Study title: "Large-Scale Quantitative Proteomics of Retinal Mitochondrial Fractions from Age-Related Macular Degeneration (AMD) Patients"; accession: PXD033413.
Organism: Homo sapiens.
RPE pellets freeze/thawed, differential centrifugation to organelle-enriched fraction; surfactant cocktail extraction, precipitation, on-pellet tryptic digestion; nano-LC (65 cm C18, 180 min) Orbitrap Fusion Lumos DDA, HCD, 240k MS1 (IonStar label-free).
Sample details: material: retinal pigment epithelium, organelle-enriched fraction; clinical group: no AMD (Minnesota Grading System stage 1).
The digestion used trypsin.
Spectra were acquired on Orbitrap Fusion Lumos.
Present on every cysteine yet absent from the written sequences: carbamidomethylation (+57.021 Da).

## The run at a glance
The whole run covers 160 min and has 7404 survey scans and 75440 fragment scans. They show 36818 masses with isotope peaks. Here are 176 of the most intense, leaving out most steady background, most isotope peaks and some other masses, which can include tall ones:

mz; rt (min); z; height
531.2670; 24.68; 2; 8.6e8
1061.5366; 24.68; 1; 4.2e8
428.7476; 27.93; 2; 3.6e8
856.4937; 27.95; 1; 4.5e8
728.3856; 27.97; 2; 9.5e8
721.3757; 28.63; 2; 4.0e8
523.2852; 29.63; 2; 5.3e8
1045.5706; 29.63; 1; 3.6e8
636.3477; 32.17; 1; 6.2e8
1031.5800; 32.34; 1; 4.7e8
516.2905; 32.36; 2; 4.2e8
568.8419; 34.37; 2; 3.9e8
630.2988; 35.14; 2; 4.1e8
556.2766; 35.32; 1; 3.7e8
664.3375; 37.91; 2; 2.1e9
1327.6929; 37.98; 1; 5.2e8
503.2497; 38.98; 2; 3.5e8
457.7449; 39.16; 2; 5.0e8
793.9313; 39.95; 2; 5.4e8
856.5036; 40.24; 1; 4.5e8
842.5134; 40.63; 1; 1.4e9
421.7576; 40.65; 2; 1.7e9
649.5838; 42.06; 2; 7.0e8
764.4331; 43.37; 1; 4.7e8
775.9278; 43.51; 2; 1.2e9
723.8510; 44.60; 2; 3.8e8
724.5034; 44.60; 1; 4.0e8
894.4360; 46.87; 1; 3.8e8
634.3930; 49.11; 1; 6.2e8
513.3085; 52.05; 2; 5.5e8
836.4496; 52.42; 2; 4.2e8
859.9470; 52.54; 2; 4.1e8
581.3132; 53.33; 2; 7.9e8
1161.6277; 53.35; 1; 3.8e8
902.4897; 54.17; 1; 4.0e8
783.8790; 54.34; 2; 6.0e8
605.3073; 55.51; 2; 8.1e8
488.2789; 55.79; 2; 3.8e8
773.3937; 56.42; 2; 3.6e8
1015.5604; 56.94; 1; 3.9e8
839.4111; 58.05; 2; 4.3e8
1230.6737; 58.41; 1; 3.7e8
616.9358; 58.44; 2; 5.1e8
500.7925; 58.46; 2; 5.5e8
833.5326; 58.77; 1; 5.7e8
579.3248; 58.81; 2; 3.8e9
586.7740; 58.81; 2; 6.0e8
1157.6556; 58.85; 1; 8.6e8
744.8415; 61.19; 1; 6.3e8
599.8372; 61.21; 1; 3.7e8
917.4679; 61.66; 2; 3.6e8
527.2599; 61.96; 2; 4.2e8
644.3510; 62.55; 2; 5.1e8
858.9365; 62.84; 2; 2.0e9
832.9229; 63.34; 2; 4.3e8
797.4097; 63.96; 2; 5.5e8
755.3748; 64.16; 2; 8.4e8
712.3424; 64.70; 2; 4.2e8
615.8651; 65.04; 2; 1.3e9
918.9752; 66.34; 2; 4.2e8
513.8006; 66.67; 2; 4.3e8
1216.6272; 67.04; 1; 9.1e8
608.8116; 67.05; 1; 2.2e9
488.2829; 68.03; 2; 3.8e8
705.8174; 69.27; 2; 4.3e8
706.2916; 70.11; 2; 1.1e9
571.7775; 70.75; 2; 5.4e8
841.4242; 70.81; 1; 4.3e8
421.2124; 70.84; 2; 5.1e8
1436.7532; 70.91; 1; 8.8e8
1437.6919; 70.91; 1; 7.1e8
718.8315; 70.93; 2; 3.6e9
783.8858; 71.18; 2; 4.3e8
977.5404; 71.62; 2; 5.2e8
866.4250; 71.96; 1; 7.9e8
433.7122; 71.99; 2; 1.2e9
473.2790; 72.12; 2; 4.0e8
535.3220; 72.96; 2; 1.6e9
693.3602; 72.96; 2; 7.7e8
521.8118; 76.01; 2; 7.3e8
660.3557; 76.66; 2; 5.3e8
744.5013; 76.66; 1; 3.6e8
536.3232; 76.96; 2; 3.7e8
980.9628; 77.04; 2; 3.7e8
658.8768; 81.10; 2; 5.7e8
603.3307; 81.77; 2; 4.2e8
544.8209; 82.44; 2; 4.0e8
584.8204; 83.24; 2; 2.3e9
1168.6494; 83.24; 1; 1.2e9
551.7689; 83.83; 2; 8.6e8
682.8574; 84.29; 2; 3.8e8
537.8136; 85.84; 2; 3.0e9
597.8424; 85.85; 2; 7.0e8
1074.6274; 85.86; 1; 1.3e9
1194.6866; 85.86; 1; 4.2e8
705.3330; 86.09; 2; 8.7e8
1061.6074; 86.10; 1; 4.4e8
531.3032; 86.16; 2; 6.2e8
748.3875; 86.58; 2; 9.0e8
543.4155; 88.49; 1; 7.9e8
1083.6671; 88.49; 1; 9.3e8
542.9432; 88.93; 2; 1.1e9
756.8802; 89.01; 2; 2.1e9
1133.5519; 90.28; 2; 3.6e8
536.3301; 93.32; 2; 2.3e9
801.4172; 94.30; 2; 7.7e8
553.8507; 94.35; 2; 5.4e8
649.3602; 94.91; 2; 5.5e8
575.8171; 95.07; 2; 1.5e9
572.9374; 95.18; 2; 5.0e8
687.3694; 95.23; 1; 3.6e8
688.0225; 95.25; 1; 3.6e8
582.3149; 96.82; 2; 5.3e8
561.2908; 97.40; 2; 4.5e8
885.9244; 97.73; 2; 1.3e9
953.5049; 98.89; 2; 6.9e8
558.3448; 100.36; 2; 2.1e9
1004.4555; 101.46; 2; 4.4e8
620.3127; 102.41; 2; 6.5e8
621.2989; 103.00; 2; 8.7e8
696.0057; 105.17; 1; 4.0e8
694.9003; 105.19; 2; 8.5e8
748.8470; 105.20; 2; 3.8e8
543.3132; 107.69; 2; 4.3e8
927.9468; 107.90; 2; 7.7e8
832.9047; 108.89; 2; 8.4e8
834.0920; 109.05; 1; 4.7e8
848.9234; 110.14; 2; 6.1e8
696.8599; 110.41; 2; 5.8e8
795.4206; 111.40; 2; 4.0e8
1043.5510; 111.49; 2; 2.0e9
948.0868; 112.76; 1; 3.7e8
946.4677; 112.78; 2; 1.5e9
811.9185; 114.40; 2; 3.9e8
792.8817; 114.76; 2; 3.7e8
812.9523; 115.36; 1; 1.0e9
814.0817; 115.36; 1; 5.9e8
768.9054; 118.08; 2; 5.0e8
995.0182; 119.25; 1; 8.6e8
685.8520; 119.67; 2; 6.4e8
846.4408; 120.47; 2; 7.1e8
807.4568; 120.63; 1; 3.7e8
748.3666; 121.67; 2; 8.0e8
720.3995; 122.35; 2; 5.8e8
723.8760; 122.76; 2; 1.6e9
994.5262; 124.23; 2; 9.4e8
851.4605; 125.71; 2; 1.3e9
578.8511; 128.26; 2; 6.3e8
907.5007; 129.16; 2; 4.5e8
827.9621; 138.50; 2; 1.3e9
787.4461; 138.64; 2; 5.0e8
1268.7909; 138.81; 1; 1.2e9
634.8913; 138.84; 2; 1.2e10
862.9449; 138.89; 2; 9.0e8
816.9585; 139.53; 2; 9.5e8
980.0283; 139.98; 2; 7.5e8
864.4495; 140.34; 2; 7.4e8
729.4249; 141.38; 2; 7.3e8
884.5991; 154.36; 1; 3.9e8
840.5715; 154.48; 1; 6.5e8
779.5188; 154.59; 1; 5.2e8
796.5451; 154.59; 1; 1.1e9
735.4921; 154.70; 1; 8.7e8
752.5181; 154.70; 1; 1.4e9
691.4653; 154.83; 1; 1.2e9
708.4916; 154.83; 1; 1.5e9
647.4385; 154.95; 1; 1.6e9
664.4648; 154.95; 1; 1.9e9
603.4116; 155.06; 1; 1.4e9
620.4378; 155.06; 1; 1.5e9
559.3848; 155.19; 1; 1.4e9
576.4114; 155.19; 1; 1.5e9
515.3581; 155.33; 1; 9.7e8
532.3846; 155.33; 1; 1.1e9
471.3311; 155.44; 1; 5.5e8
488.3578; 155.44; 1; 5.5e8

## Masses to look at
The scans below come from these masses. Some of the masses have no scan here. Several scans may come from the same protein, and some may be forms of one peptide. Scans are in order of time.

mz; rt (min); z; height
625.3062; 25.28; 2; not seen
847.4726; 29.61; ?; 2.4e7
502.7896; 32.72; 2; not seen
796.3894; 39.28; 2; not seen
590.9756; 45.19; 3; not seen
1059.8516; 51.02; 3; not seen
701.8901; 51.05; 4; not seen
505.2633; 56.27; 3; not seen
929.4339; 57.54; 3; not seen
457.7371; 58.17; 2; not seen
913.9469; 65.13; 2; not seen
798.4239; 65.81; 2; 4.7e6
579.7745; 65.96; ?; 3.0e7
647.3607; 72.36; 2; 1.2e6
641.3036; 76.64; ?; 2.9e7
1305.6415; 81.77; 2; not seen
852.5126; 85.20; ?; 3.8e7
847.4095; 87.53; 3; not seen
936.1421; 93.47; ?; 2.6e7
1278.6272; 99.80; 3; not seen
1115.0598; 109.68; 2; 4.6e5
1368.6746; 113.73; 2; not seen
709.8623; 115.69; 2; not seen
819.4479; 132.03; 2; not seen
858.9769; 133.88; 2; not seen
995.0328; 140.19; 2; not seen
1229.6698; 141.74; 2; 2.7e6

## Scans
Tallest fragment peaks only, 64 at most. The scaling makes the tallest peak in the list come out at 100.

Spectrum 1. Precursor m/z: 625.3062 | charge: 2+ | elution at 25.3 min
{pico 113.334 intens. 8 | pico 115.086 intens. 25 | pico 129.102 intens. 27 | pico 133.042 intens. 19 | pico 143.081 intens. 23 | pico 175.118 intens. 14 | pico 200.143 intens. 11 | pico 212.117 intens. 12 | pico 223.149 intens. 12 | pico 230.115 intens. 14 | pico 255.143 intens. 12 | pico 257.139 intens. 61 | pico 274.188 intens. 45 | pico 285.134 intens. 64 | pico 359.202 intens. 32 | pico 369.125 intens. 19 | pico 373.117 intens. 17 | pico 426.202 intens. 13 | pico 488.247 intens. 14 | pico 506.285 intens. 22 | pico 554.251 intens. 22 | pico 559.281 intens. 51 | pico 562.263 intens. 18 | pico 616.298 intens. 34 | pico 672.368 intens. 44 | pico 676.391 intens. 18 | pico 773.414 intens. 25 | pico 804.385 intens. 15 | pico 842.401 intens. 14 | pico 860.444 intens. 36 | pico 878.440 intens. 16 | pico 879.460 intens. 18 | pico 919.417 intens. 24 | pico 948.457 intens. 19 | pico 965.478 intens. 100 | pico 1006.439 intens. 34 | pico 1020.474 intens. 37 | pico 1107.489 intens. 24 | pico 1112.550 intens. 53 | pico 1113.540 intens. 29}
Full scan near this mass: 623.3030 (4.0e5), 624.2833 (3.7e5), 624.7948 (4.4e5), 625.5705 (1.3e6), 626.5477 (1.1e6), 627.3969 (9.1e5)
Call: HFSSDAVPHPR - very high
Source protein: E3 ubiquitin-protein ligase UBR4 (UBR4, Q5T4S7)
Peak labels:
ion	m/z
y(1)+	175.118
y(2)-NH3+	255.143
a(2)+	257.139
b(2)+	285.134
y(4)+	506.285
prec-H2O++	616.298
y(6)+	676.391
y(7)-H2O+	773.414
y(8)-H2O+	860.444
y(8)+	878.440
y(9)-NH3+	948.457
y(9)+	965.478
y(10)+	1112.550
Probable co-eluting peptide: AATSDLEHYDK, 2+, precursor 625.29. Ions: b(2)+ 143.081, y(4)+ 562.263, y(6)+ 804.385, y(7)+ 919.417, y(9)+ 1107.489

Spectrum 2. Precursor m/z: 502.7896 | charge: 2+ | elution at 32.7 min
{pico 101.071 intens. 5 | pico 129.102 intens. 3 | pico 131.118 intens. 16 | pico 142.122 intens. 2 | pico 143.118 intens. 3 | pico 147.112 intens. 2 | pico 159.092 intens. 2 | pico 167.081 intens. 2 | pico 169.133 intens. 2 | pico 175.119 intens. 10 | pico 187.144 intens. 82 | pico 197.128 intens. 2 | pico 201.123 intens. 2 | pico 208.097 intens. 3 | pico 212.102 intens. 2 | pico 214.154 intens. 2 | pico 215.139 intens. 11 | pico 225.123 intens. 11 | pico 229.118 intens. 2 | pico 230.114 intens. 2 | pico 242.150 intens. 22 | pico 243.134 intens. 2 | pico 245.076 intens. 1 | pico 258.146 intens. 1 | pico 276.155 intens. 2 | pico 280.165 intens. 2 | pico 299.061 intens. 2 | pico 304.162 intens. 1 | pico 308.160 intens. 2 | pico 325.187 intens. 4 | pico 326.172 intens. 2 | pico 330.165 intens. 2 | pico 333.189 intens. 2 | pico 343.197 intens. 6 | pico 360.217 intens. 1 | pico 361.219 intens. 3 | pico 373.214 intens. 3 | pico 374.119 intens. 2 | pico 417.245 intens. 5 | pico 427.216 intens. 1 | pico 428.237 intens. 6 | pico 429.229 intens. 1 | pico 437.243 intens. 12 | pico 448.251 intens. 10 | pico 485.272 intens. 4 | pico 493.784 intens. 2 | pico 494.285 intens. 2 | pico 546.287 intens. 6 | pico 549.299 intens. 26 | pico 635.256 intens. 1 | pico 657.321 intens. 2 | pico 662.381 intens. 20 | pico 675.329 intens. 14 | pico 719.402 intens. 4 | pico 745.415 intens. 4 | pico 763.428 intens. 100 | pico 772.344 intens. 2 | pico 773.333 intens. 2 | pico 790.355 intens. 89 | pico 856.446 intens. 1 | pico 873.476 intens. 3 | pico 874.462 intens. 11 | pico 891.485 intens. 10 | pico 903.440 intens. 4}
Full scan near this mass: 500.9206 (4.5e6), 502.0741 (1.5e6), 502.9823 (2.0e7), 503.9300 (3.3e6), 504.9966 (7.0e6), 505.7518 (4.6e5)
Call: IQTLTSSVR - very high
Source protein: NADPH--cytochrome P450 reductase (POR, P16435)
Peak labels:
ion	m/z
imm. Q	101.071
y(1)+	175.119
internal-QT-H2O	212.102
a(2)+	214.154
b(2)-NH3+	225.123
internal-QT	230.114
b(2)+	242.150
b(3)-H2O+	325.187
b(3)-NH3+	326.172
b(3)+	343.197
y(3)+	361.219
y(7)-H2O++	373.214
y(8)-H2O++	437.243
y(4)+	448.251
prec-H2O++	493.784
prec-H2O++ iso1	494.285
y(5)+	549.299
y(6)+	662.381
y(7)-H2O+	745.415
y(7)+	763.428
y(8)-H2O+	873.476
y(8)-NH3+	874.462
y(8)+	891.485
Probable co-eluting peptide: TIDEELER, 2+, precursor 502.75. Ions: b(2)+ 215.139, y(2)+ 304.162, b(3)+ 330.165, y(3)+ 417.245, y(4)+ 546.287, y(5)+ 675.329, y(6)+ 790.355, y(7)+ 903.440

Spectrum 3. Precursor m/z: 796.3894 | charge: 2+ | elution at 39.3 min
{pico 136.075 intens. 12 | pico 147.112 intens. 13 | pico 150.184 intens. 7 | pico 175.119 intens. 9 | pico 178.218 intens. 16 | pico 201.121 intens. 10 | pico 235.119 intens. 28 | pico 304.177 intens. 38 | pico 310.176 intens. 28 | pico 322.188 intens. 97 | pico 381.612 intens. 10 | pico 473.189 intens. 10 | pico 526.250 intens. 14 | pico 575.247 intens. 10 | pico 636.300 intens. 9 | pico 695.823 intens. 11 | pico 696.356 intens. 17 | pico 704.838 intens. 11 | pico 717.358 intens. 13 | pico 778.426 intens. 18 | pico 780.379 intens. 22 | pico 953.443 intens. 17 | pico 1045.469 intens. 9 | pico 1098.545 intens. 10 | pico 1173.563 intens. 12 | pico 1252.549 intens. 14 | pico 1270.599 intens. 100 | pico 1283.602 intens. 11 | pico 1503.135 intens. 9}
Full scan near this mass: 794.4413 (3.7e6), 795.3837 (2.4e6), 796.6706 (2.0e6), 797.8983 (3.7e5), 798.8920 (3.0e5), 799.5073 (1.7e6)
Call: AIHPGAGYEGISEYK - very high
Source protein: Dedicator of cytokinesis protein 5 (DOCK5, Q9H7D0)
Peak labels:
ion	m/z
imm. Y	136.075
y(1)+	147.112
internal-HP	235.119
b(3)-H2O+	304.177
y(2)+	310.176
b(3)+	322.188
y(4)+	526.250
internal-PGAGYE	575.247
y(13)-NH3++	695.823
y(6)+	696.356
b(10)+	953.443
y(9)+	1045.469
y(12)+	1270.599

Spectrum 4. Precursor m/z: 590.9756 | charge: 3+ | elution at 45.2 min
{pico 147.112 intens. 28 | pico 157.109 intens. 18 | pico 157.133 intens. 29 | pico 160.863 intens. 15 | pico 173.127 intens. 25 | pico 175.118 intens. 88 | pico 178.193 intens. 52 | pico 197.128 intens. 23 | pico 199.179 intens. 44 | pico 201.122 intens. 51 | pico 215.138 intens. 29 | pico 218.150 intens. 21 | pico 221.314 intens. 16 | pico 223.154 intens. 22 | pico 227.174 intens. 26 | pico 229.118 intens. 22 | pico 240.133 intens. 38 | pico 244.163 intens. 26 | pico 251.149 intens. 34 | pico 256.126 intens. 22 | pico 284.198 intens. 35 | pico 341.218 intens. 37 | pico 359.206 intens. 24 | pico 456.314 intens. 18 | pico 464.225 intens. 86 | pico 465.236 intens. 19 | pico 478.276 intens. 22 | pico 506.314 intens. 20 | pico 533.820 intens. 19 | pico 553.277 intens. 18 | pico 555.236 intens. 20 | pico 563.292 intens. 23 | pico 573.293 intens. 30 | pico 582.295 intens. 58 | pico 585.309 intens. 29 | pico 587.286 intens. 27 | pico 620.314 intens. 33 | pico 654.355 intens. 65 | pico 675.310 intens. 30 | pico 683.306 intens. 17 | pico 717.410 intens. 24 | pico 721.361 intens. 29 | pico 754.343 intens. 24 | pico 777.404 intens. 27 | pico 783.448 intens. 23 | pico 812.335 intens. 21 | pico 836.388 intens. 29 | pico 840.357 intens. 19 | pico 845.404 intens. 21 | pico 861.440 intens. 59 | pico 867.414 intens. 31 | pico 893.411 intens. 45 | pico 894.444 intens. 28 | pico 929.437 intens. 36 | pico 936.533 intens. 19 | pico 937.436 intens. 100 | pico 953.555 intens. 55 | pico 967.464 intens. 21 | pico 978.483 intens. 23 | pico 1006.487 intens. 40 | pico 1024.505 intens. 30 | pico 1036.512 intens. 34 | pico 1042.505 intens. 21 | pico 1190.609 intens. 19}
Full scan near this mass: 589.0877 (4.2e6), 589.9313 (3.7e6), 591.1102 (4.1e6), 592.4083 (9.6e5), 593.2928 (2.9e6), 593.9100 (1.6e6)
Call: EKNLLHVTDTGVGMTR - very high
Source protein: Endoplasmin (HSP90B1, P14625)
Peak labels:
ion	m/z
y(1)-H2O+	157.109
y(1)+	175.118
b(2)-H2O+	240.133
internal-NLL	341.218
b(6)-H2O++	359.206
y(4)+	464.225
internal-NLLH	478.276
y(5)+	563.292
y(11)++	587.286
y(6)+	620.314
y(7)+	721.361
y(8)+	836.388
y(9)+	937.436
y(10)+	1036.512
b(11)-H2O+	1190.609

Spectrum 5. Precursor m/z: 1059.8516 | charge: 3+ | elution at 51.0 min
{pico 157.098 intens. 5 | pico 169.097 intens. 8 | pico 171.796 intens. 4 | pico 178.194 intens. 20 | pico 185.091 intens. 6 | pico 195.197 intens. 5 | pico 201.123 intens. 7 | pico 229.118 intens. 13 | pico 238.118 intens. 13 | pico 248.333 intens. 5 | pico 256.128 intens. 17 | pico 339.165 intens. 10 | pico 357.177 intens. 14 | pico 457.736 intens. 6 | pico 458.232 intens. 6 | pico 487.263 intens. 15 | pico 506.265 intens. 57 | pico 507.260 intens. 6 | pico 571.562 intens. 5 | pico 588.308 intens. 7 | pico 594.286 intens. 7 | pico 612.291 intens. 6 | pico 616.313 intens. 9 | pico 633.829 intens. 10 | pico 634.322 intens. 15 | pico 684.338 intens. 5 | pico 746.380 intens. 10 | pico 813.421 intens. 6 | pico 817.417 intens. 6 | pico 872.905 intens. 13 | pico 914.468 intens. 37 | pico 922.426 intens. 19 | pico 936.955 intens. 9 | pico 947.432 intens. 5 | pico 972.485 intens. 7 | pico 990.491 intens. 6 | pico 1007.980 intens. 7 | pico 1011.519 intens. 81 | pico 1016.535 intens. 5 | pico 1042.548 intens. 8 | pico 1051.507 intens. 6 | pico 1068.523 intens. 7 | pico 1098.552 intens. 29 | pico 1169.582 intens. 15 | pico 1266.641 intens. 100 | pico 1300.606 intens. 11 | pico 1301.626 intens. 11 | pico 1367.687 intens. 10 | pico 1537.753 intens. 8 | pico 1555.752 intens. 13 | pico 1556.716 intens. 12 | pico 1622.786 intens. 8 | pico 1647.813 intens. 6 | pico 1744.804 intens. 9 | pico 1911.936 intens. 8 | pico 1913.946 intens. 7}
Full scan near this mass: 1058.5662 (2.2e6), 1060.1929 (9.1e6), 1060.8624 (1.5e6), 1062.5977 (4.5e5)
Call: VESGDPSLHPPPSPGTPSATPASPPASATPSQR - high
Source protein: Taperin (TPRN, Q4KMQ1)
Peak labels:
ion	m/z
internal-PS-CO	157.098
internal-PA	169.097
internal-PS	185.091
a(2)+	201.123
b(2)+	229.118
internal-PGT-H2O	238.118
internal-PGT	256.128
internal-PSPG	339.165
internal-TPSA	357.177
y(9)++	457.736
y(4)+	487.263
y(10)++	506.265
y(5)+	588.308
y(13)++	633.829
y(14)++	684.338
y(7)+	746.380
y(8)+	817.417
y(9)+	914.468
b(9)+	922.426
y(10)+	1011.519
y(11)+	1098.552
y(12)+	1169.582
y(13)+	1266.641
b(13)+	1300.606
y(14)+	1367.687
b(16)+	1555.752
y(17)+	1622.786
b(20)+	1911.936

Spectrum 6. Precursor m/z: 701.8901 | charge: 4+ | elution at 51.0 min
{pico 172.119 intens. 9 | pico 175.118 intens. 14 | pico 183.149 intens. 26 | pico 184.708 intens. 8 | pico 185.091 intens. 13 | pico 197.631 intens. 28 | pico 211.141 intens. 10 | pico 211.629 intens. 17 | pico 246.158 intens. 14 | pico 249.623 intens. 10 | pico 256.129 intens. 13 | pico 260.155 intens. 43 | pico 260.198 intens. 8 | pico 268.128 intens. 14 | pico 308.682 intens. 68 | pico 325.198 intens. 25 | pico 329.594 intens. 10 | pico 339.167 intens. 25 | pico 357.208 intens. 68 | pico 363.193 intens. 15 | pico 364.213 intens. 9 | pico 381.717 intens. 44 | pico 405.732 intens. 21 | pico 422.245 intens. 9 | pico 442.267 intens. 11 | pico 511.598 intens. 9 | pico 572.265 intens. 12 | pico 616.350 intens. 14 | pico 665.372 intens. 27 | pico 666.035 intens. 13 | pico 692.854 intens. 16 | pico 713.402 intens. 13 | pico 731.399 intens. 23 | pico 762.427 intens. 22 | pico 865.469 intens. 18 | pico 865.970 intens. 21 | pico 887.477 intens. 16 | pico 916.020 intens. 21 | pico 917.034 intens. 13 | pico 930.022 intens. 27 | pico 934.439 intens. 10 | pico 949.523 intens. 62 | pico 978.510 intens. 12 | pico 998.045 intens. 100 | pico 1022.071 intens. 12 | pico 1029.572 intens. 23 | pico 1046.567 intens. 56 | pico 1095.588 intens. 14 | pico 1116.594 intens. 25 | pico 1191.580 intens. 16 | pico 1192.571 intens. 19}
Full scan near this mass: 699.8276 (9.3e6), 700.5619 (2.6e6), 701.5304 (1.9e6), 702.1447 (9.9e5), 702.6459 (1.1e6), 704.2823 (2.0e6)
Call: ARPPPPPPPPAPPRPPPAAPSPPAAPGPR - high
Source protein: Taperin (TPRN, Q4KMQ1)
Peak labels:
ion	m/z
y(1)+	175.118
internal-PS	185.091
b(4)++	211.629
internal-APS	256.129
b(5)++	260.155
b(6)++	308.682
b(3)+	325.198
b(7)++	357.208
y(8)++	381.717
b(8)++	405.732
b(4)+	422.245
b(6)+	616.350
y(7)+	665.372
b(7)+	713.402
y(8)+	762.427
y(18)++	865.469
y(18)++ iso1	865.970
b(19)++	930.022
y(20)++	949.523
y(21)++	998.045
b(21)++	1022.071
y(22)++	1046.567

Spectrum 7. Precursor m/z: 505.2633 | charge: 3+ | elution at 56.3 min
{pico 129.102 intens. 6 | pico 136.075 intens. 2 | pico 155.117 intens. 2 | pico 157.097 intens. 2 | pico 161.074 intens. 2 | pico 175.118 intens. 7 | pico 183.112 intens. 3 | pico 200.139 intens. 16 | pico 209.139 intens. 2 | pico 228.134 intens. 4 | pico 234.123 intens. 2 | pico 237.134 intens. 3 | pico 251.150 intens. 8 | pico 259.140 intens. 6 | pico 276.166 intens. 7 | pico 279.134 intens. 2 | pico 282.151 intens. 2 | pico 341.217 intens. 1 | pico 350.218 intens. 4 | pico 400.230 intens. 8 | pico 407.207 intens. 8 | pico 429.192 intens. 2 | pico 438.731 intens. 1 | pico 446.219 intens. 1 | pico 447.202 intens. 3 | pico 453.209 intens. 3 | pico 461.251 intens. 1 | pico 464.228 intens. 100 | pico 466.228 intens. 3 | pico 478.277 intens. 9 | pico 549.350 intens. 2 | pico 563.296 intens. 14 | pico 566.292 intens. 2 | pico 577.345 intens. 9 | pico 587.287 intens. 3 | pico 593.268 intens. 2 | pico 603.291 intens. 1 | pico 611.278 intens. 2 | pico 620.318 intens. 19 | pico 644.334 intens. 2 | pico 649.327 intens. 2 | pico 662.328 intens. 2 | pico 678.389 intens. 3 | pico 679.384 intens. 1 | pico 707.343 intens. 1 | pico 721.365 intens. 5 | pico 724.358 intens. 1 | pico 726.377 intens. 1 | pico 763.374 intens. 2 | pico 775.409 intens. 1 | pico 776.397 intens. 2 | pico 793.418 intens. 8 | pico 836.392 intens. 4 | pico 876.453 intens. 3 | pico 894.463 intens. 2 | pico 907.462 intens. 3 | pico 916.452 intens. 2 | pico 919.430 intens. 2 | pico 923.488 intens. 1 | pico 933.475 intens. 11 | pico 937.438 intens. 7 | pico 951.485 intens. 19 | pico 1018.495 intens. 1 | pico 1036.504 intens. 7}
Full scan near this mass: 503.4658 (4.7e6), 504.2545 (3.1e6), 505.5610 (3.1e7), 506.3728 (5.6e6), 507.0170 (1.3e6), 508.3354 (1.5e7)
Against scan 4, the neutral mass is about 257.14 Da lighter. The peaks in common include scan 4's y(4)+, y(5)+, y(6)+, y(7)+, y(8)+, y(9)+, y(10)+ and y(11)++.
Call: NLLHVTDTGVGMTR - very high
Source protein: Endoplasmin (HSP90B1, P14625)
Peak labels:
ion	m/z
internal-GV-CO	129.102
internal-GV	157.097
y(1)+	175.118
a(2)+	200.139
internal-HV-CO	209.139
b(2)+	228.134
internal-HV	237.134
internal-LH	251.150
y(2)-NH3+	259.140
y(2)+	276.166
y(5)++	282.151
b(3)+	341.217
internal-LHV	350.218
y(3)+	407.207
b(8)-H2O++	438.731
y(4)-H2O+	446.219
y(4)-NH3+	447.202
internal-HVTD	453.209
b(4)-NH3+	461.251
y(4)+	464.228
b(4)+	478.277
a(5)+	549.350
y(5)+	563.296
b(5)+	577.345
y(11)++	587.287
y(6)-NH3+	603.291
y(6)+	620.318
b(6)+	678.389
y(7)+	721.365
b(7)-H2O+	775.409
b(7)-NH3+	776.397
b(7)+	793.418
y(8)+	836.392
b(8)-H2O+	876.453
b(8)+	894.463
y(9)-H2O+	919.430
a(9)+	923.488
b(9)-H2O+	933.475
y(9)+	937.438
b(9)+	951.485
y(10)-H2O+	1018.495
y(10)+	1036.504

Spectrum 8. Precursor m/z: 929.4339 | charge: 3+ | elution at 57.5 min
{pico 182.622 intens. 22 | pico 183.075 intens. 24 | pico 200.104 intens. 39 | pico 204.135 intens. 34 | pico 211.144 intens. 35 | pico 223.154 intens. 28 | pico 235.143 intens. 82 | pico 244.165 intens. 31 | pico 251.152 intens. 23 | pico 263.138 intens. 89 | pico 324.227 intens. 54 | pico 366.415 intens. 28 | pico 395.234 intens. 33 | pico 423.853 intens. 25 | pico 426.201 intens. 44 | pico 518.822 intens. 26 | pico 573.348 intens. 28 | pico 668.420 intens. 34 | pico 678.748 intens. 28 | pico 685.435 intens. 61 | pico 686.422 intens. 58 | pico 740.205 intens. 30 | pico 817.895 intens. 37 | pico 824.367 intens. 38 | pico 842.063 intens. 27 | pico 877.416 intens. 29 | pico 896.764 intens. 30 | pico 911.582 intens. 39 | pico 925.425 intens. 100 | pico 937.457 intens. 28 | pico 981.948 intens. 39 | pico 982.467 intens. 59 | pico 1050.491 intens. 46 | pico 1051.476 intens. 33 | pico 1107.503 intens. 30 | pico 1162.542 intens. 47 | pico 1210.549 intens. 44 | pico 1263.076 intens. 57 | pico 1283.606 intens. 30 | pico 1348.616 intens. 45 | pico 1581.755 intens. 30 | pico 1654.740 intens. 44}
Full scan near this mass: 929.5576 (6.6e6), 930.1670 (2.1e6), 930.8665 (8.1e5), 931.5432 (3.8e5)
Call: VYYFNHITNASQWERPSGNSSSGGK - high
Source protein: Peptidyl-prolyl cis-trans isomerase NIMA-interacting 1 (PIN1, Q13526)
Peak labels:
ion	m/z
y(2)+	204.135
a(2)+	235.143
b(2)+	263.138
b(3)+	426.201
y(16)++	817.895
b(6)+	824.367
y(10)+	877.416
y(18)++	925.425
b(7)+	937.457
y(19)++	981.948
y(20)++	1050.491
y(21)++	1107.503
y(12)+	1162.542
y(13)+	1348.616

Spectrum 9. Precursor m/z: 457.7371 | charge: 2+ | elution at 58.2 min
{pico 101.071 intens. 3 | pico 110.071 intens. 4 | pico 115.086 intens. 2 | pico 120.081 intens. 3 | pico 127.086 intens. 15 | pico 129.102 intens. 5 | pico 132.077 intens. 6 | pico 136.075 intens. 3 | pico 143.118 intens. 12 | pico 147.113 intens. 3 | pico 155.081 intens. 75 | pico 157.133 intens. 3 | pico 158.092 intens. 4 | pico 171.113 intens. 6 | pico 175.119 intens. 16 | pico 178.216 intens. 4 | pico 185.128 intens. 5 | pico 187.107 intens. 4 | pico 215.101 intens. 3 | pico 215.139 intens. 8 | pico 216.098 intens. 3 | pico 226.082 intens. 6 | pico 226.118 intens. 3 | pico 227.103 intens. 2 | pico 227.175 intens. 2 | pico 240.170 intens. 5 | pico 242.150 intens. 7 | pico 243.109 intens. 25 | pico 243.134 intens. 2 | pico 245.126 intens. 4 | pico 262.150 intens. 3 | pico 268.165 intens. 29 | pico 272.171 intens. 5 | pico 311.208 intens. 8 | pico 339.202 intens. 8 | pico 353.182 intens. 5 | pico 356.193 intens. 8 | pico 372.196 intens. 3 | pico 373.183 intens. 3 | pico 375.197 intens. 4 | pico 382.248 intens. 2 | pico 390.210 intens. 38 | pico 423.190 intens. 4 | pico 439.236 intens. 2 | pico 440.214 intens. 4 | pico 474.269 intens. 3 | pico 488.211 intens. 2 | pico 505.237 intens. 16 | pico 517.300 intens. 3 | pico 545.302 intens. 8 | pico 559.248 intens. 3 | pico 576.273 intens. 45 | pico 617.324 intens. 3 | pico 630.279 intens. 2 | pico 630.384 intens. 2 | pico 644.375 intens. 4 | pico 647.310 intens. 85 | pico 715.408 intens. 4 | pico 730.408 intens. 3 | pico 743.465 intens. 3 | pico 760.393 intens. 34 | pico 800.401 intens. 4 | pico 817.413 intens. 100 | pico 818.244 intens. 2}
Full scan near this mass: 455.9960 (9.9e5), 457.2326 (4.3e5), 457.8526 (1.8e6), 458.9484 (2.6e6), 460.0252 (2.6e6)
Call: PGLAADQSR - very high
Source protein: Beta-2-syntrophin (SNTB2, Q13425)
Peak labels:
ion	m/z
imm. Q	101.071
a(2)+	127.086
internal-GL-CO	143.118
b(2)+	155.081
internal-LA-CO	157.133
y(1)-NH3+	158.092
internal-GL	171.113
y(1)+	175.119
internal-LA	185.128
internal-QS	216.098
a(3)+	240.170
internal-GLA	242.150
y(2)-NH3+	245.126
y(2)+	262.150
b(3)+	268.165
a(4)+	311.208
b(4)+	339.202
y(3)-H2O+	372.196
y(3)-NH3+	373.183
y(3)+	390.210
y(4)-NH3+	488.211
y(4)+	505.237
y(5)-NH3+	559.248
y(5)+	576.273
y(6)-NH3+	630.279
y(6)+	647.310
y(7)+	760.393
y(8)+	817.413

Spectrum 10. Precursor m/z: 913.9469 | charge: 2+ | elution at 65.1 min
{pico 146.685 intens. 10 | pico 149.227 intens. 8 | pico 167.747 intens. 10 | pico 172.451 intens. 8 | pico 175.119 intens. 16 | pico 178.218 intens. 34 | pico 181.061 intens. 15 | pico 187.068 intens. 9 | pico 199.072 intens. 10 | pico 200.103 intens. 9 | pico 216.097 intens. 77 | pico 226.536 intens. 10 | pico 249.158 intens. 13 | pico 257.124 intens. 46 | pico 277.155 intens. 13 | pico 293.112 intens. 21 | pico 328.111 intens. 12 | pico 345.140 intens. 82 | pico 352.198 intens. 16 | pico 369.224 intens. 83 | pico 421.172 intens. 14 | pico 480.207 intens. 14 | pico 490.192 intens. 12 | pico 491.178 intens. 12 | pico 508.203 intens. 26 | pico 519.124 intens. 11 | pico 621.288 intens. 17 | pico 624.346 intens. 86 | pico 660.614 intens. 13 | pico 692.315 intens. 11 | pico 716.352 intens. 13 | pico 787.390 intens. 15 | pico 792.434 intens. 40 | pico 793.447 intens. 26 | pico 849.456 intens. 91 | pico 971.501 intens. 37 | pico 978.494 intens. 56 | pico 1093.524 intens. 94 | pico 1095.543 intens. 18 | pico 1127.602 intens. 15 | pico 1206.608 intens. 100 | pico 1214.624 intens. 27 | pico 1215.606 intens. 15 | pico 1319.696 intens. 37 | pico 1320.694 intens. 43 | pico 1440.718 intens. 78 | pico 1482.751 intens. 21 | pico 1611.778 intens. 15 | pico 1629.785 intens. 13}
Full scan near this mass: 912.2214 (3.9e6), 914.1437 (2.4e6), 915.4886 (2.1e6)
Call: SQEYLLDEGPAPGTPPR - very high
Source protein: Caskin-1 (CASKIN1, Q8WXD9)
Peak labels:
ion	m/z
y(1)+	175.119
b(2)-NH3+	199.072
b(2)+	216.097
internal-YL-CO	249.158
internal-YL	277.155
internal-EY	293.112
b(3)-NH3+	328.111
b(3)+	345.140
y(3)-NH3+	352.198
y(3)+	369.224
internal-QEY	421.172
a(4)+	480.207
b(4)-H2O+	490.192
b(4)-NH3+	491.178
b(4)+	508.203
b(5)+	621.288
y(6)+	624.346
y(8)+	792.434
y(9)+	849.456
y(10)+	978.494
y(11)+	1093.524
y(12)+	1206.608
y(13)+	1319.696
y(13)+ iso1	1320.694
y(14)+	1482.751

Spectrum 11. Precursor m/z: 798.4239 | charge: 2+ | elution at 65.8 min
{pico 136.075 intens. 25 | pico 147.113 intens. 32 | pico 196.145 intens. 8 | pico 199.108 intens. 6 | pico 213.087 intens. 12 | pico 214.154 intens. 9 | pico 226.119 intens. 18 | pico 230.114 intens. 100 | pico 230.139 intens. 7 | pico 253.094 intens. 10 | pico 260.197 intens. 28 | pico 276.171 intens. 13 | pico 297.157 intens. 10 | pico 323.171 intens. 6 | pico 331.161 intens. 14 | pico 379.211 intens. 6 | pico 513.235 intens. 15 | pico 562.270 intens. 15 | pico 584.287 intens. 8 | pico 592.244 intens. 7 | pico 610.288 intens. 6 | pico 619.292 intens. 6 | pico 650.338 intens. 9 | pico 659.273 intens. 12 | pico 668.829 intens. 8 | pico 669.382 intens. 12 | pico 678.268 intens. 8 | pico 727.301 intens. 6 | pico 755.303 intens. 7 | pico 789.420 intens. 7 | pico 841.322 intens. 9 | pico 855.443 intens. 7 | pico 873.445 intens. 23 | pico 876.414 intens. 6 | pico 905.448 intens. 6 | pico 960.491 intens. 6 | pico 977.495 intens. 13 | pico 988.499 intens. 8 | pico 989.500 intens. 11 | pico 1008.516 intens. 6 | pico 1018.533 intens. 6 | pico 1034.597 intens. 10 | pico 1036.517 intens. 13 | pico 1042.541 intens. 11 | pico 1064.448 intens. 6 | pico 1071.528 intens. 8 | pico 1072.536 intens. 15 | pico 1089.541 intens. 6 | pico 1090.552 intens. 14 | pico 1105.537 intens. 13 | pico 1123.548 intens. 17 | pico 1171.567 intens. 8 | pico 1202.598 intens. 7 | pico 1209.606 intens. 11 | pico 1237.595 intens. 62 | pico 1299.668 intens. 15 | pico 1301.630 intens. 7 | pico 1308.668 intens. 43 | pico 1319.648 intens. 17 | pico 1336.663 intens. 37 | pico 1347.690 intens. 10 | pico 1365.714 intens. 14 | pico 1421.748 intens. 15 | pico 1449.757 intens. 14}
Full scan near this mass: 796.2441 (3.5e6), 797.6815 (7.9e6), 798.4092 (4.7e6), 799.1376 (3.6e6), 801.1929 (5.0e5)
Call: EEFRPTIYSNVIK - very high
Source protein: Guanine nucleotide-binding protein subunit alpha-13 (GNA13, Q14344)
Peak labels:
ion	m/z
imm. Y	136.075
y(1)+	147.113
y(2)+	260.197
b(4)+	562.270
b(10)-H2O++	610.288
b(10)++	619.292
b(11)++	668.829
y(11)++	669.382
prec-H2O++	789.420
b(7)-H2O+	855.443
b(7)+	873.445
a(8)+	1008.516
y(9)+	1034.597
b(8)+	1036.517
b(9)-H2O+	1105.537
b(9)+	1123.548
b(10)+	1237.595
a(11)+	1308.668
b(11)-NH3+	1319.648
b(11)+	1336.663
a(12)+	1421.748
b(12)+	1449.757

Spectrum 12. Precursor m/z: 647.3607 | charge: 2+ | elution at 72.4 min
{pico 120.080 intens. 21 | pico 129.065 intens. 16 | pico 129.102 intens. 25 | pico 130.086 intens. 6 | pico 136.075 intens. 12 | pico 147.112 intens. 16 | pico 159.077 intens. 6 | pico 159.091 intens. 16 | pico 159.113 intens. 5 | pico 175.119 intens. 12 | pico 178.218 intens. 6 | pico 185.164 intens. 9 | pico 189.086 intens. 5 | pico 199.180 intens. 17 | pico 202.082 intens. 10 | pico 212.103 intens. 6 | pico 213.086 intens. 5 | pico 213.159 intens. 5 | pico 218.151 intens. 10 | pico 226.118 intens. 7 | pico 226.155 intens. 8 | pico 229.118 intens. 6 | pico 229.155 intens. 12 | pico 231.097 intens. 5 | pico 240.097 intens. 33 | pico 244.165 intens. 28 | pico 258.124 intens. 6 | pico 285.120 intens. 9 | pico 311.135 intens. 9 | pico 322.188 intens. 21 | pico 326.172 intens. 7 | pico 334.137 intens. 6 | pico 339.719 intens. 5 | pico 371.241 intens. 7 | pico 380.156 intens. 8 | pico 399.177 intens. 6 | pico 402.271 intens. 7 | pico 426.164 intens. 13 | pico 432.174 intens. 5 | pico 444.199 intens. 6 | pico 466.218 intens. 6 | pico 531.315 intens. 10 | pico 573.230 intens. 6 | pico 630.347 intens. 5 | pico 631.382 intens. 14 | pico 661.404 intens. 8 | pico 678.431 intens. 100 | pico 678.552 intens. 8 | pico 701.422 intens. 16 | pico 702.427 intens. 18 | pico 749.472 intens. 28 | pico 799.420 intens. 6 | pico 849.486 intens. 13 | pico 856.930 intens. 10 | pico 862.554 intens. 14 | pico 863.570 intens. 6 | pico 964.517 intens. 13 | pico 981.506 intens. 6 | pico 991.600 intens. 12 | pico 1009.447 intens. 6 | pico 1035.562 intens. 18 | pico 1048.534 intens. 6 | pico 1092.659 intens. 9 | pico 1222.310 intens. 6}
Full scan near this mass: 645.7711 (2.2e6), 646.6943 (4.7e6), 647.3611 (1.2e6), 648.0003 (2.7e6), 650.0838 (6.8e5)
Call: NSTELAPPLPVR - very high
Source protein: Dedicator of cytokinesis protein 5 (DOCK5, Q9H7D0)
Peak labels:
ion	m/z
y(1)+	175.119
b(2)+	202.082
b(3)-H2O+	285.120
y(6)++	339.719
y(3)+	371.241
b(4)+	432.174
y(6)-NH3+	661.404
y(6)+	678.431
y(7)+	749.472
y(8)+	862.554
y(9)+	991.600
y(10)+	1092.659

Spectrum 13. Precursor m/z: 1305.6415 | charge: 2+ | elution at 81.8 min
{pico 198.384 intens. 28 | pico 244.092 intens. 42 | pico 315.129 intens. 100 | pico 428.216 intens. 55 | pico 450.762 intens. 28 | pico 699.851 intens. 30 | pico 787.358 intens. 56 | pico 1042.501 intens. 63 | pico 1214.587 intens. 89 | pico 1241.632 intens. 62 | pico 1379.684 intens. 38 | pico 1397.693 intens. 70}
Call: NEALVPVNSSLQEAWGKPEEEQR - low
Source protein: FYVE and coiled-coil domain-containing protein 1 (FYCO1, Q9BQS8), if the peptide is right
Peak labels:
ion	m/z
b(2)+	244.092
b(3)+	315.129
b(4)+	428.216
y(6)+	787.358
y(18)++	1042.501

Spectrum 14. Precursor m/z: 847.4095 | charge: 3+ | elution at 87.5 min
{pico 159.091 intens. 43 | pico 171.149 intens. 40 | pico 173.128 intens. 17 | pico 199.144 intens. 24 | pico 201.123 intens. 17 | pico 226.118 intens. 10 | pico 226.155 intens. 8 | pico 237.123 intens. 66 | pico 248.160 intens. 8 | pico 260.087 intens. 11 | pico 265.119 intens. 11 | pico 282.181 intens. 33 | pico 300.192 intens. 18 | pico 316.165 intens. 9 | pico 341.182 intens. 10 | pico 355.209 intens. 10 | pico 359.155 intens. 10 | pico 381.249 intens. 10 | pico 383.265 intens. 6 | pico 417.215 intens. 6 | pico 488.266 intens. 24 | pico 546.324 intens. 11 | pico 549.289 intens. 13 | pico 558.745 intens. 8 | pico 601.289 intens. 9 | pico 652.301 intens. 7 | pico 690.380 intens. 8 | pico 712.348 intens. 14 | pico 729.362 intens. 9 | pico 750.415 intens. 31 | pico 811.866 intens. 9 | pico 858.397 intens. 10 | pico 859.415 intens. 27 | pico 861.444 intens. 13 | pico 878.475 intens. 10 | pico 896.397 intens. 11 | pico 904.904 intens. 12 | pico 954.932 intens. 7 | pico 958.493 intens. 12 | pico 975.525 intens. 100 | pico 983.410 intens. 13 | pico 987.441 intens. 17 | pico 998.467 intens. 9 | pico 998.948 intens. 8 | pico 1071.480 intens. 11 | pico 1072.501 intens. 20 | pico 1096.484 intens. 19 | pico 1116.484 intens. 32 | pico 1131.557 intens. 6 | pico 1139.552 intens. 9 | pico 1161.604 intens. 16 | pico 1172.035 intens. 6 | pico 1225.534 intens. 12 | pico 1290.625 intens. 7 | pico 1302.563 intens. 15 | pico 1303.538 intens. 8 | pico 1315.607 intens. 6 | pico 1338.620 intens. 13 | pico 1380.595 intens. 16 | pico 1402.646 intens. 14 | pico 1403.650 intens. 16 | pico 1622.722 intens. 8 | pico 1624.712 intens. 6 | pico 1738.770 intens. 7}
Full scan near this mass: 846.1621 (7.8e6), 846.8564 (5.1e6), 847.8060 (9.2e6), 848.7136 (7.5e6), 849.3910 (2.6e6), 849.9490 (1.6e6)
Call: VVTVFSVADGYSENNVFYGHHAK - very high
Source protein: WD repeat-containing protein 1 (WDR1, O75083)
Peak labels:
ion	m/z
a(2)+	171.149
b(2)+	199.144
y(2)-NH3+	201.123
b(3)-H2O+	282.181
b(3)+	300.192
y(3)+	355.209
b(4)-H2O+	381.249
b(5)+	546.324
y(5)+	549.289
y(6)+	712.348
y(14)++	811.866
y(7)+	859.415
y(16)-NH3++	896.397
y(16)++	904.904
y(8)+	958.493
b(10)+	975.525
y(19)++	1071.480
y(11)+	1315.607
y(12)+	1402.646
y(12)+ iso1	1403.650
y(14)+	1622.722
Probable co-eluting peptide: TYPKDPYQEEEWPQGFGQLTK, 3+, precursor 847.73. Ions: y(2)+ 248.160, b(2)+ 265.119, y(7)+ 750.415, y(8)+ 878.475, y(10)+ 1161.604, b(11)+ 1380.595

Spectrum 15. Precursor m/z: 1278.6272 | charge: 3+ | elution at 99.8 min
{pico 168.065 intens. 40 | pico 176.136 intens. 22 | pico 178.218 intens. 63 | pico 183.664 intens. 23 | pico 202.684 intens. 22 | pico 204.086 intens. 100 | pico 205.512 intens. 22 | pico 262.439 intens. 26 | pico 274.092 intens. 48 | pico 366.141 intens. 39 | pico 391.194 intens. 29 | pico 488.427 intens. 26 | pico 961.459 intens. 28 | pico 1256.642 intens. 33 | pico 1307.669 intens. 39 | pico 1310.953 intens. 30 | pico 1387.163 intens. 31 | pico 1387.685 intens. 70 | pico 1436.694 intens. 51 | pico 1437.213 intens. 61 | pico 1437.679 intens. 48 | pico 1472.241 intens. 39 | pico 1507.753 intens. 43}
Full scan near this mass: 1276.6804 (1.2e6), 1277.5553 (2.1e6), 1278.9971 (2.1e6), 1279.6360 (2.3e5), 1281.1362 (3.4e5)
Call: VYQEEGLAAVCTPALRPPSPGPVLSQAPEDEGGSPEK at M+1 - low
Source protein: Sterol regulatory element-binding protein cleavage-activating protein (SCAP, Q12770), if the peptide is right
Peak labels:
ion	m/z
b(3)+	391.194
b(9)+	961.459
y(25)++	1256.642
y(27)++	1387.163
y(28)++	1436.694
y(29)++	1472.241
y(30)++	1507.753

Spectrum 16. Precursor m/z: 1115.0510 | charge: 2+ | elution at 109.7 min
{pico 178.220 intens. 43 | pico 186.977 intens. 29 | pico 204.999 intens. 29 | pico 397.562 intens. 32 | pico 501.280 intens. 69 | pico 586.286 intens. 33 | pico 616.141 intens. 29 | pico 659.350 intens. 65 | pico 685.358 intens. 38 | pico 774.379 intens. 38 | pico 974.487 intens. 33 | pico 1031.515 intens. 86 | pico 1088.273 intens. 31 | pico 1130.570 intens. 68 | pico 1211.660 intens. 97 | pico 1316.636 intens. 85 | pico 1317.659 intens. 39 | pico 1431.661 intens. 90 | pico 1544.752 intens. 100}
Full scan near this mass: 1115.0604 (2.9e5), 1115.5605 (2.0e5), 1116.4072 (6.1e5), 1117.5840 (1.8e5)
Call: SEGALQVLDGEVGSLDGTPQTR - high
Source protein: Isoform 1 of KN motif and ankyrin repeat domain-containing protein 3 (KANK3, Q6NY19-1) (or a close relative)
Peak labels:
ion	m/z
y(4)+	501.280
b(6)+	586.286
y(6)+	659.350
b(7)+	685.358
y(7)+	774.379
y(9)+	974.487
y(10)+	1031.515
y(11)+	1130.570
y(13)+	1316.636
y(14)+	1431.661
y(15)+	1544.752

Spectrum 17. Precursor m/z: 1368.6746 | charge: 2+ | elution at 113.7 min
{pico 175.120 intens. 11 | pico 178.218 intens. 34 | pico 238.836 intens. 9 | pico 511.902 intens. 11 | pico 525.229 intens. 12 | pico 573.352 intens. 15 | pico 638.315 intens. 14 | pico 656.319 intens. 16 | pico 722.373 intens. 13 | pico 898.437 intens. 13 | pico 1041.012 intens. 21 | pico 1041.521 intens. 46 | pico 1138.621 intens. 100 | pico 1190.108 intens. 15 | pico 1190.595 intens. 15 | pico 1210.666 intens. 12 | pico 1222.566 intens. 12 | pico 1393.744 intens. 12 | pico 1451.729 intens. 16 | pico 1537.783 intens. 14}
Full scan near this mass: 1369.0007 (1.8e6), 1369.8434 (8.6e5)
Call: AGTEPSLPQGSSSSGPSAPPEEIWVLR - low
Source protein: Caskin-1 (CASKIN1, Q8WXD9), if the peptide is right
Peak labels:
ion	m/z
y(1)+	175.120
b(6)-H2O+	525.229
y(4)+	573.352
b(7)-H2O+	638.315
b(7)+	656.319
y(20)++	1041.012
y(20)++ iso1	1041.521
y(9)+	1138.621
y(12)+	1393.744
y(14)+	1537.783

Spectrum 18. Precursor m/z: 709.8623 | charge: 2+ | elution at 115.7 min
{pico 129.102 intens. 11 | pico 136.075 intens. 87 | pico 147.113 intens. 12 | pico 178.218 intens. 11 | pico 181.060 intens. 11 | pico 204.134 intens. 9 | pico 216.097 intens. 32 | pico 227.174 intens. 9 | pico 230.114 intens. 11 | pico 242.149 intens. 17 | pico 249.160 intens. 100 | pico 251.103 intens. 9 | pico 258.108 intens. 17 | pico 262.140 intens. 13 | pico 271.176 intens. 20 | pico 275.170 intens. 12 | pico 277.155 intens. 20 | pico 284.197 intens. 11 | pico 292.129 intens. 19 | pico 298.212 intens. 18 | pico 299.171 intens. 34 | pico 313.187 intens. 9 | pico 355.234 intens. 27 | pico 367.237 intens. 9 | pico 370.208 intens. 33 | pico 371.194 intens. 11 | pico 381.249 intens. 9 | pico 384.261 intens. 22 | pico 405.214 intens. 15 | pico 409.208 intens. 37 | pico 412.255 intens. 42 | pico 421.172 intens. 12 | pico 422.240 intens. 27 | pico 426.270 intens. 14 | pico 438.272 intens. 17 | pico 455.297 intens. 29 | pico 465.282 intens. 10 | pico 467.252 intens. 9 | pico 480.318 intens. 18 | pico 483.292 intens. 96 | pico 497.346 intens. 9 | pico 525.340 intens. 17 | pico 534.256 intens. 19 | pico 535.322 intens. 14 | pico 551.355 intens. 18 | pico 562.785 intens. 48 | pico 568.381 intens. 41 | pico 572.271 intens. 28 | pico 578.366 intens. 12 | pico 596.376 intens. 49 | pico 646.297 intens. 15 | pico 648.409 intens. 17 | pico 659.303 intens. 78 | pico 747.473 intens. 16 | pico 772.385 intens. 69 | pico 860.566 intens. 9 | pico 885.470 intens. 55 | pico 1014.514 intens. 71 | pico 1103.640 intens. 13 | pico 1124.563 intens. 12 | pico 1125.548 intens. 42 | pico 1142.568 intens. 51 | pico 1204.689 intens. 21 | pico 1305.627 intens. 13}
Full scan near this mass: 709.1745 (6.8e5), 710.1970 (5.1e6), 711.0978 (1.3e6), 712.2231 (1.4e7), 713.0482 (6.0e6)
Call: LYQEIISYFDK - very high
Source protein: Dedicator of cytokinesis protein 5 (DOCK5, Q9H7D0)
Peak labels:
ion	m/z
y(1)-H2O+	129.102
imm. Y	136.075
y(1)+	147.113
internal-II	227.174
internal-QE-CO	230.114
a(2)+	249.160
internal-SY	251.103
internal-QE	258.108
y(2)+	262.140
b(2)+	277.155
internal-YQ	292.129
internal-QEI	371.194
b(3)+	405.214
y(3)+	409.208
internal-YQE	421.172
b(4)+	534.256
y(9)-H2O++	562.785
y(4)+	572.271
y(5)+	659.303
y(6)+	772.385
y(7)+	885.470
y(8)+	1014.514
y(9)-H2O+	1124.563
y(9)-NH3+	1125.548
y(9)+	1142.568
y(10)+	1305.627

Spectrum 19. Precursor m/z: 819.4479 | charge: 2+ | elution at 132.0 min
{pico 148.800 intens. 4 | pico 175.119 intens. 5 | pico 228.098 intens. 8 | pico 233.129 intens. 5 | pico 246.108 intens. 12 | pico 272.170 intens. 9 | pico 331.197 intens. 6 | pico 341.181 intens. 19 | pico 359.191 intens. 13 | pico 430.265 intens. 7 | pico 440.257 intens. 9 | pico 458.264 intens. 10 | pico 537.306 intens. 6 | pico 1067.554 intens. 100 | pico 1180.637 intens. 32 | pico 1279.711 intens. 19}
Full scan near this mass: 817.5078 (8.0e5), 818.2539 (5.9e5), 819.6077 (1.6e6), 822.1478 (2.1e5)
Call: TGSIVLPYIMSSTLR - high
Source protein: Dedicator of cytokinesis protein 5 (DOCK5, Q9H7D0)
Peak labels:
ion	m/z
y(1)+	175.119
b(3)-H2O+	228.098
b(3)+	246.108
a(4)+	331.197
b(4)-H2O+	341.181
b(4)+	359.191
a(5)+	430.265
b(5)+	458.264
y(9)+	1067.554
y(10)+	1180.637
y(11)+	1279.711

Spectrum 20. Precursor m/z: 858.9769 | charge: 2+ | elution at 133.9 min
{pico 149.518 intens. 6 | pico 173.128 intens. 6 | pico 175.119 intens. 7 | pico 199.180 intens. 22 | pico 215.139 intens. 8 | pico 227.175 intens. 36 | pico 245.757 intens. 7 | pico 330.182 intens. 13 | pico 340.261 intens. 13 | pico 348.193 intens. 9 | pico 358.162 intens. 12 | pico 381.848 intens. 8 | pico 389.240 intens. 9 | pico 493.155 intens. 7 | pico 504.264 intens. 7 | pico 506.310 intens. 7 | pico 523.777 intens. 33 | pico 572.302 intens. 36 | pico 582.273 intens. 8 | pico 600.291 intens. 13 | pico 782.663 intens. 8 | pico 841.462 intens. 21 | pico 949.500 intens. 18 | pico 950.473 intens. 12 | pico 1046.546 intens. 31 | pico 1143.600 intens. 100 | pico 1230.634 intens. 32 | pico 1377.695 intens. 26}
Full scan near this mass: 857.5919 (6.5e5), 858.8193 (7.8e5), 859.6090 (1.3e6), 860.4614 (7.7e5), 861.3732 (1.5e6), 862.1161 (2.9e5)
Call: ILIFSPPPVGVVCYR - very high
Source protein: DENN domain-containing protein 11 (DENND11, A4D1U4)
Peak labels:
ion	m/z
y(1)+	175.119
a(2)+	199.180
b(2)+	227.175
internal-IFS-H2O	330.182
b(3)+	340.261
internal-IFS	348.193
y(9)++	523.777
y(10)++	572.302
y(8)+	949.500
y(9)+	1046.546
y(10)+	1143.600
y(11)+	1230.634
y(12)+	1377.695

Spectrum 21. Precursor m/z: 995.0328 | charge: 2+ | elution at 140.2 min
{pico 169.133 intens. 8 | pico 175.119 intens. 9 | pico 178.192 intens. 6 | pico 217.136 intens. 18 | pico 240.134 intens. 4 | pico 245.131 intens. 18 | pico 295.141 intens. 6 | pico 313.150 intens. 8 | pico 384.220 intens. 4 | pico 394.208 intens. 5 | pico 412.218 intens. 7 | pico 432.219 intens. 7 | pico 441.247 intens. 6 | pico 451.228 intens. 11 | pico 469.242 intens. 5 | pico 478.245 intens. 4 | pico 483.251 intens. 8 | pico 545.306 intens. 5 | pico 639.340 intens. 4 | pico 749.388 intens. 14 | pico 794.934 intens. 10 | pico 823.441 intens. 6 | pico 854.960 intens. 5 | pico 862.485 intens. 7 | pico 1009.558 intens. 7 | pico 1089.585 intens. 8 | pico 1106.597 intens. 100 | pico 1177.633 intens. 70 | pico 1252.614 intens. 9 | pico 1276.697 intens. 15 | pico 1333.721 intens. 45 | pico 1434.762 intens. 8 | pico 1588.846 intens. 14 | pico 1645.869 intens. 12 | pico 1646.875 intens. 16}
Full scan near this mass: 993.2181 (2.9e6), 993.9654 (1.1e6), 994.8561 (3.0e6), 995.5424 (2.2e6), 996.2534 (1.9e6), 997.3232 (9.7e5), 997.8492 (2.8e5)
Call: IMVGPGTGVAPFIGFIQER - very high
Source protein: NADPH--cytochrome P450 reductase (POR, P16435)
Peak labels:
ion	m/z
y(1)+	175.119
a(2)+	217.136
b(2)+	245.131
internal-GPGT	313.150
internal-PGTGV	412.218
y(3)+	432.219
y(4)+	545.306
y(6)+	749.388
y(15)++	794.934
y(16)++	823.441
y(7)+	862.485
y(8)+	1009.558
y(9)-NH3+	1089.585
y(9)+	1106.597
y(10)+	1177.633
y(11)+	1276.697
y(12)+	1333.721
y(13)+	1434.762
y(15)+	1588.846
y(16)+	1645.869
y(16)+ iso1	1646.875

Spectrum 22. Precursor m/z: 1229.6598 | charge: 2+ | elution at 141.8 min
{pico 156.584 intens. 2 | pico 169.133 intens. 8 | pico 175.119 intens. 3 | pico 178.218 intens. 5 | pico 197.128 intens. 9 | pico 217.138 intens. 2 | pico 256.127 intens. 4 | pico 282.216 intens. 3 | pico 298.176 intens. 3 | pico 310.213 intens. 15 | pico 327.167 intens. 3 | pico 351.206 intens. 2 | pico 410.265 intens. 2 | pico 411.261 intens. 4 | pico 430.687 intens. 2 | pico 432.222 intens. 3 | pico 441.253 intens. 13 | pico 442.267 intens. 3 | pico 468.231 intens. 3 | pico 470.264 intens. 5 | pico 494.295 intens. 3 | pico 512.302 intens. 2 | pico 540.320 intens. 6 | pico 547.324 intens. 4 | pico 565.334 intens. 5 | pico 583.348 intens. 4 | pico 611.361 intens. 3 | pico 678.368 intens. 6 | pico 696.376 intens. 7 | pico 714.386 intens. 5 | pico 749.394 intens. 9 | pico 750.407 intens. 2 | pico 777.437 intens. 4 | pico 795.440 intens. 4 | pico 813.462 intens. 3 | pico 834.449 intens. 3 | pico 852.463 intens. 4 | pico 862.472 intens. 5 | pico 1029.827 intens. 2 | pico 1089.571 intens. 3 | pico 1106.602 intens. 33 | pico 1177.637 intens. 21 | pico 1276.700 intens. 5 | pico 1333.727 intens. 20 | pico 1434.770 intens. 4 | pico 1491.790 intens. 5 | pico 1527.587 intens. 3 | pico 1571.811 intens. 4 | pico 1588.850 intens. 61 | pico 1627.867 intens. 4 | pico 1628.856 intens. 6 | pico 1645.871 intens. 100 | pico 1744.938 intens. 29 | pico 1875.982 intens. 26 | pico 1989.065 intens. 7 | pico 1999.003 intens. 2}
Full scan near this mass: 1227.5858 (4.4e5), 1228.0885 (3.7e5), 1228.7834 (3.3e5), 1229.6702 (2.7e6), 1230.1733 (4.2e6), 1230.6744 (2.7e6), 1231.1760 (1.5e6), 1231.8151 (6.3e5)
Relative to scan 21, this peptide measures about 469.25 Da heavier. Shared peaks include scan 21's y(7)+, y(9)+, y(10)+, y(11)+, y(12)+, y(13)+, y(15)+ and y(16)+. Moved by the same mass: that scan's b(2)+ to 714.386 (b(7)+ here).
Call: ATTPVIMVGPGTGVAPFIGFIQER - very high
Source protein: NADPH--cytochrome P450 reductase (POR, P16435)
Peak labels:
ion	m/z
internal-PV-CO	169.133
y(1)+	175.119
internal-PV	197.128
b(3)-H2O+	256.127
internal-TPV	298.176
internal-PVI	310.213
internal-TPVI	411.261
y(3)+	432.222
internal-PVIM	441.253
a(5)+	442.267
b(5)+	470.264
internal-PVIMV	540.320
b(6)-H2O+	565.334
b(6)+	583.348
b(7)-H2O+	696.376
b(7)+	714.386
y(6)+	749.394
b(8)-H2O+	795.440
b(8)+	813.462
b(9)-H2O+	852.463
y(7)+	862.472
y(9)-NH3+	1089.571
y(9)+	1106.602
y(10)+	1177.637
y(11)+	1276.700
y(12)+	1333.727
y(13)+	1434.770
y(14)+	1491.790
y(15)-NH3+	1571.811
y(15)+	1588.850
y(16)-H2O+	1627.867
y(16)-NH3+	1628.856
y(16)+	1645.871
y(17)+	1744.938
y(18)+	1875.982
y(19)+	1989.065

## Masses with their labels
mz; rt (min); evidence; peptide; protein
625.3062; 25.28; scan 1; HFSSDAVPHPR; UBR4
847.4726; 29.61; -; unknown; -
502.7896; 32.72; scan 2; IQTLTSSVR; POR
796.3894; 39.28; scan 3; AIHPGAGYEGISEYK; DOCK5
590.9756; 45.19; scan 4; EKNLLHVTDTGVGMTR; HSP90B1
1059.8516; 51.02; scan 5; VESGDPSLHPPPSPGTPSATPASPPASATPSQR; TPRN
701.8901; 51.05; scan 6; ARPPPPPPPPAPPRPPPAAPSPPAAPGPR; TPRN
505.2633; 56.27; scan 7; NLLHVTDTGVGMTR; HSP90B1
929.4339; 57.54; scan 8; VYYFNHITNASQWERPSGNSSSGGK; PIN1
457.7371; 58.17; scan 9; PGLAADQSR; SNTB2
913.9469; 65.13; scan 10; SQEYLLDEGPAPGTPPR; CASKIN1
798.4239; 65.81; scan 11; EEFRPTIYSNVIK; GNA13
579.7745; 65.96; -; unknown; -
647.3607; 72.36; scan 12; NSTELAPPLPVR; DOCK5
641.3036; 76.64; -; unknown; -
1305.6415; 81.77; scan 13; NEALVPVNSSLQEAWGKPEEEQR (uncertain); FYCO1, if the peptide is right
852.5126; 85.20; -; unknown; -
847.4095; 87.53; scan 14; VVTVFSVADGYSENNVFYGHHAK; WDR1
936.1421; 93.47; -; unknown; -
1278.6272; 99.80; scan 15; VYQEEGLAAVCTPALRPPSPGPVLSQAPEDEGGSPEK at M+1 (uncertain); SCAP, if the peptide is right
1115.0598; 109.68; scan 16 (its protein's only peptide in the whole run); SEGALQVLDGEVGSLDGTPQTR; KANK3 (or a close relative) (rests on one peptide)
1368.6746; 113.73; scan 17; AGTEPSLPQGSSSSGPSAPPEEIWVLR (uncertain); CASKIN1, if the peptide is right
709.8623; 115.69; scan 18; LYQEIISYFDK; DOCK5
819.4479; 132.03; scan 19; TGSIVLPYIMSSTLR; DOCK5
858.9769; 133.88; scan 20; ILIFSPPPVGVVCYR; DENND11
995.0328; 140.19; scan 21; IMVGPGTGVAPFIGFIQER; POR
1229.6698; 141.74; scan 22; ATTPVIMVGPGTGVAPFIGFIQER; POR

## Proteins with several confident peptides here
- Scans 2, 21 and 22: 3 peptides of NADPH--cytochrome P450 reductase (POR, P16435). These scans cover residues 57-65 and 524-547 of its 677 residues.
- Scans 3, 12, 18 and 19: 4 peptides of Dedicator of cytokinesis protein 5 (DOCK5, Q9H7D0). These scans cover residues 483-497, 1300-1310, 1654-1668 and 1833-1844 of its 1870 residues.
- Scans 4 and 7: 2 peptides of Endoplasmin (HSP90B1, P14625). These scans cover residues 141-156 of its 803 residues.
- Scans 5 and 6: 2 peptides of Taperin (TPRN, Q4KMQ1). These scans cover residues 155-183 and 252-284 of its 711 residues.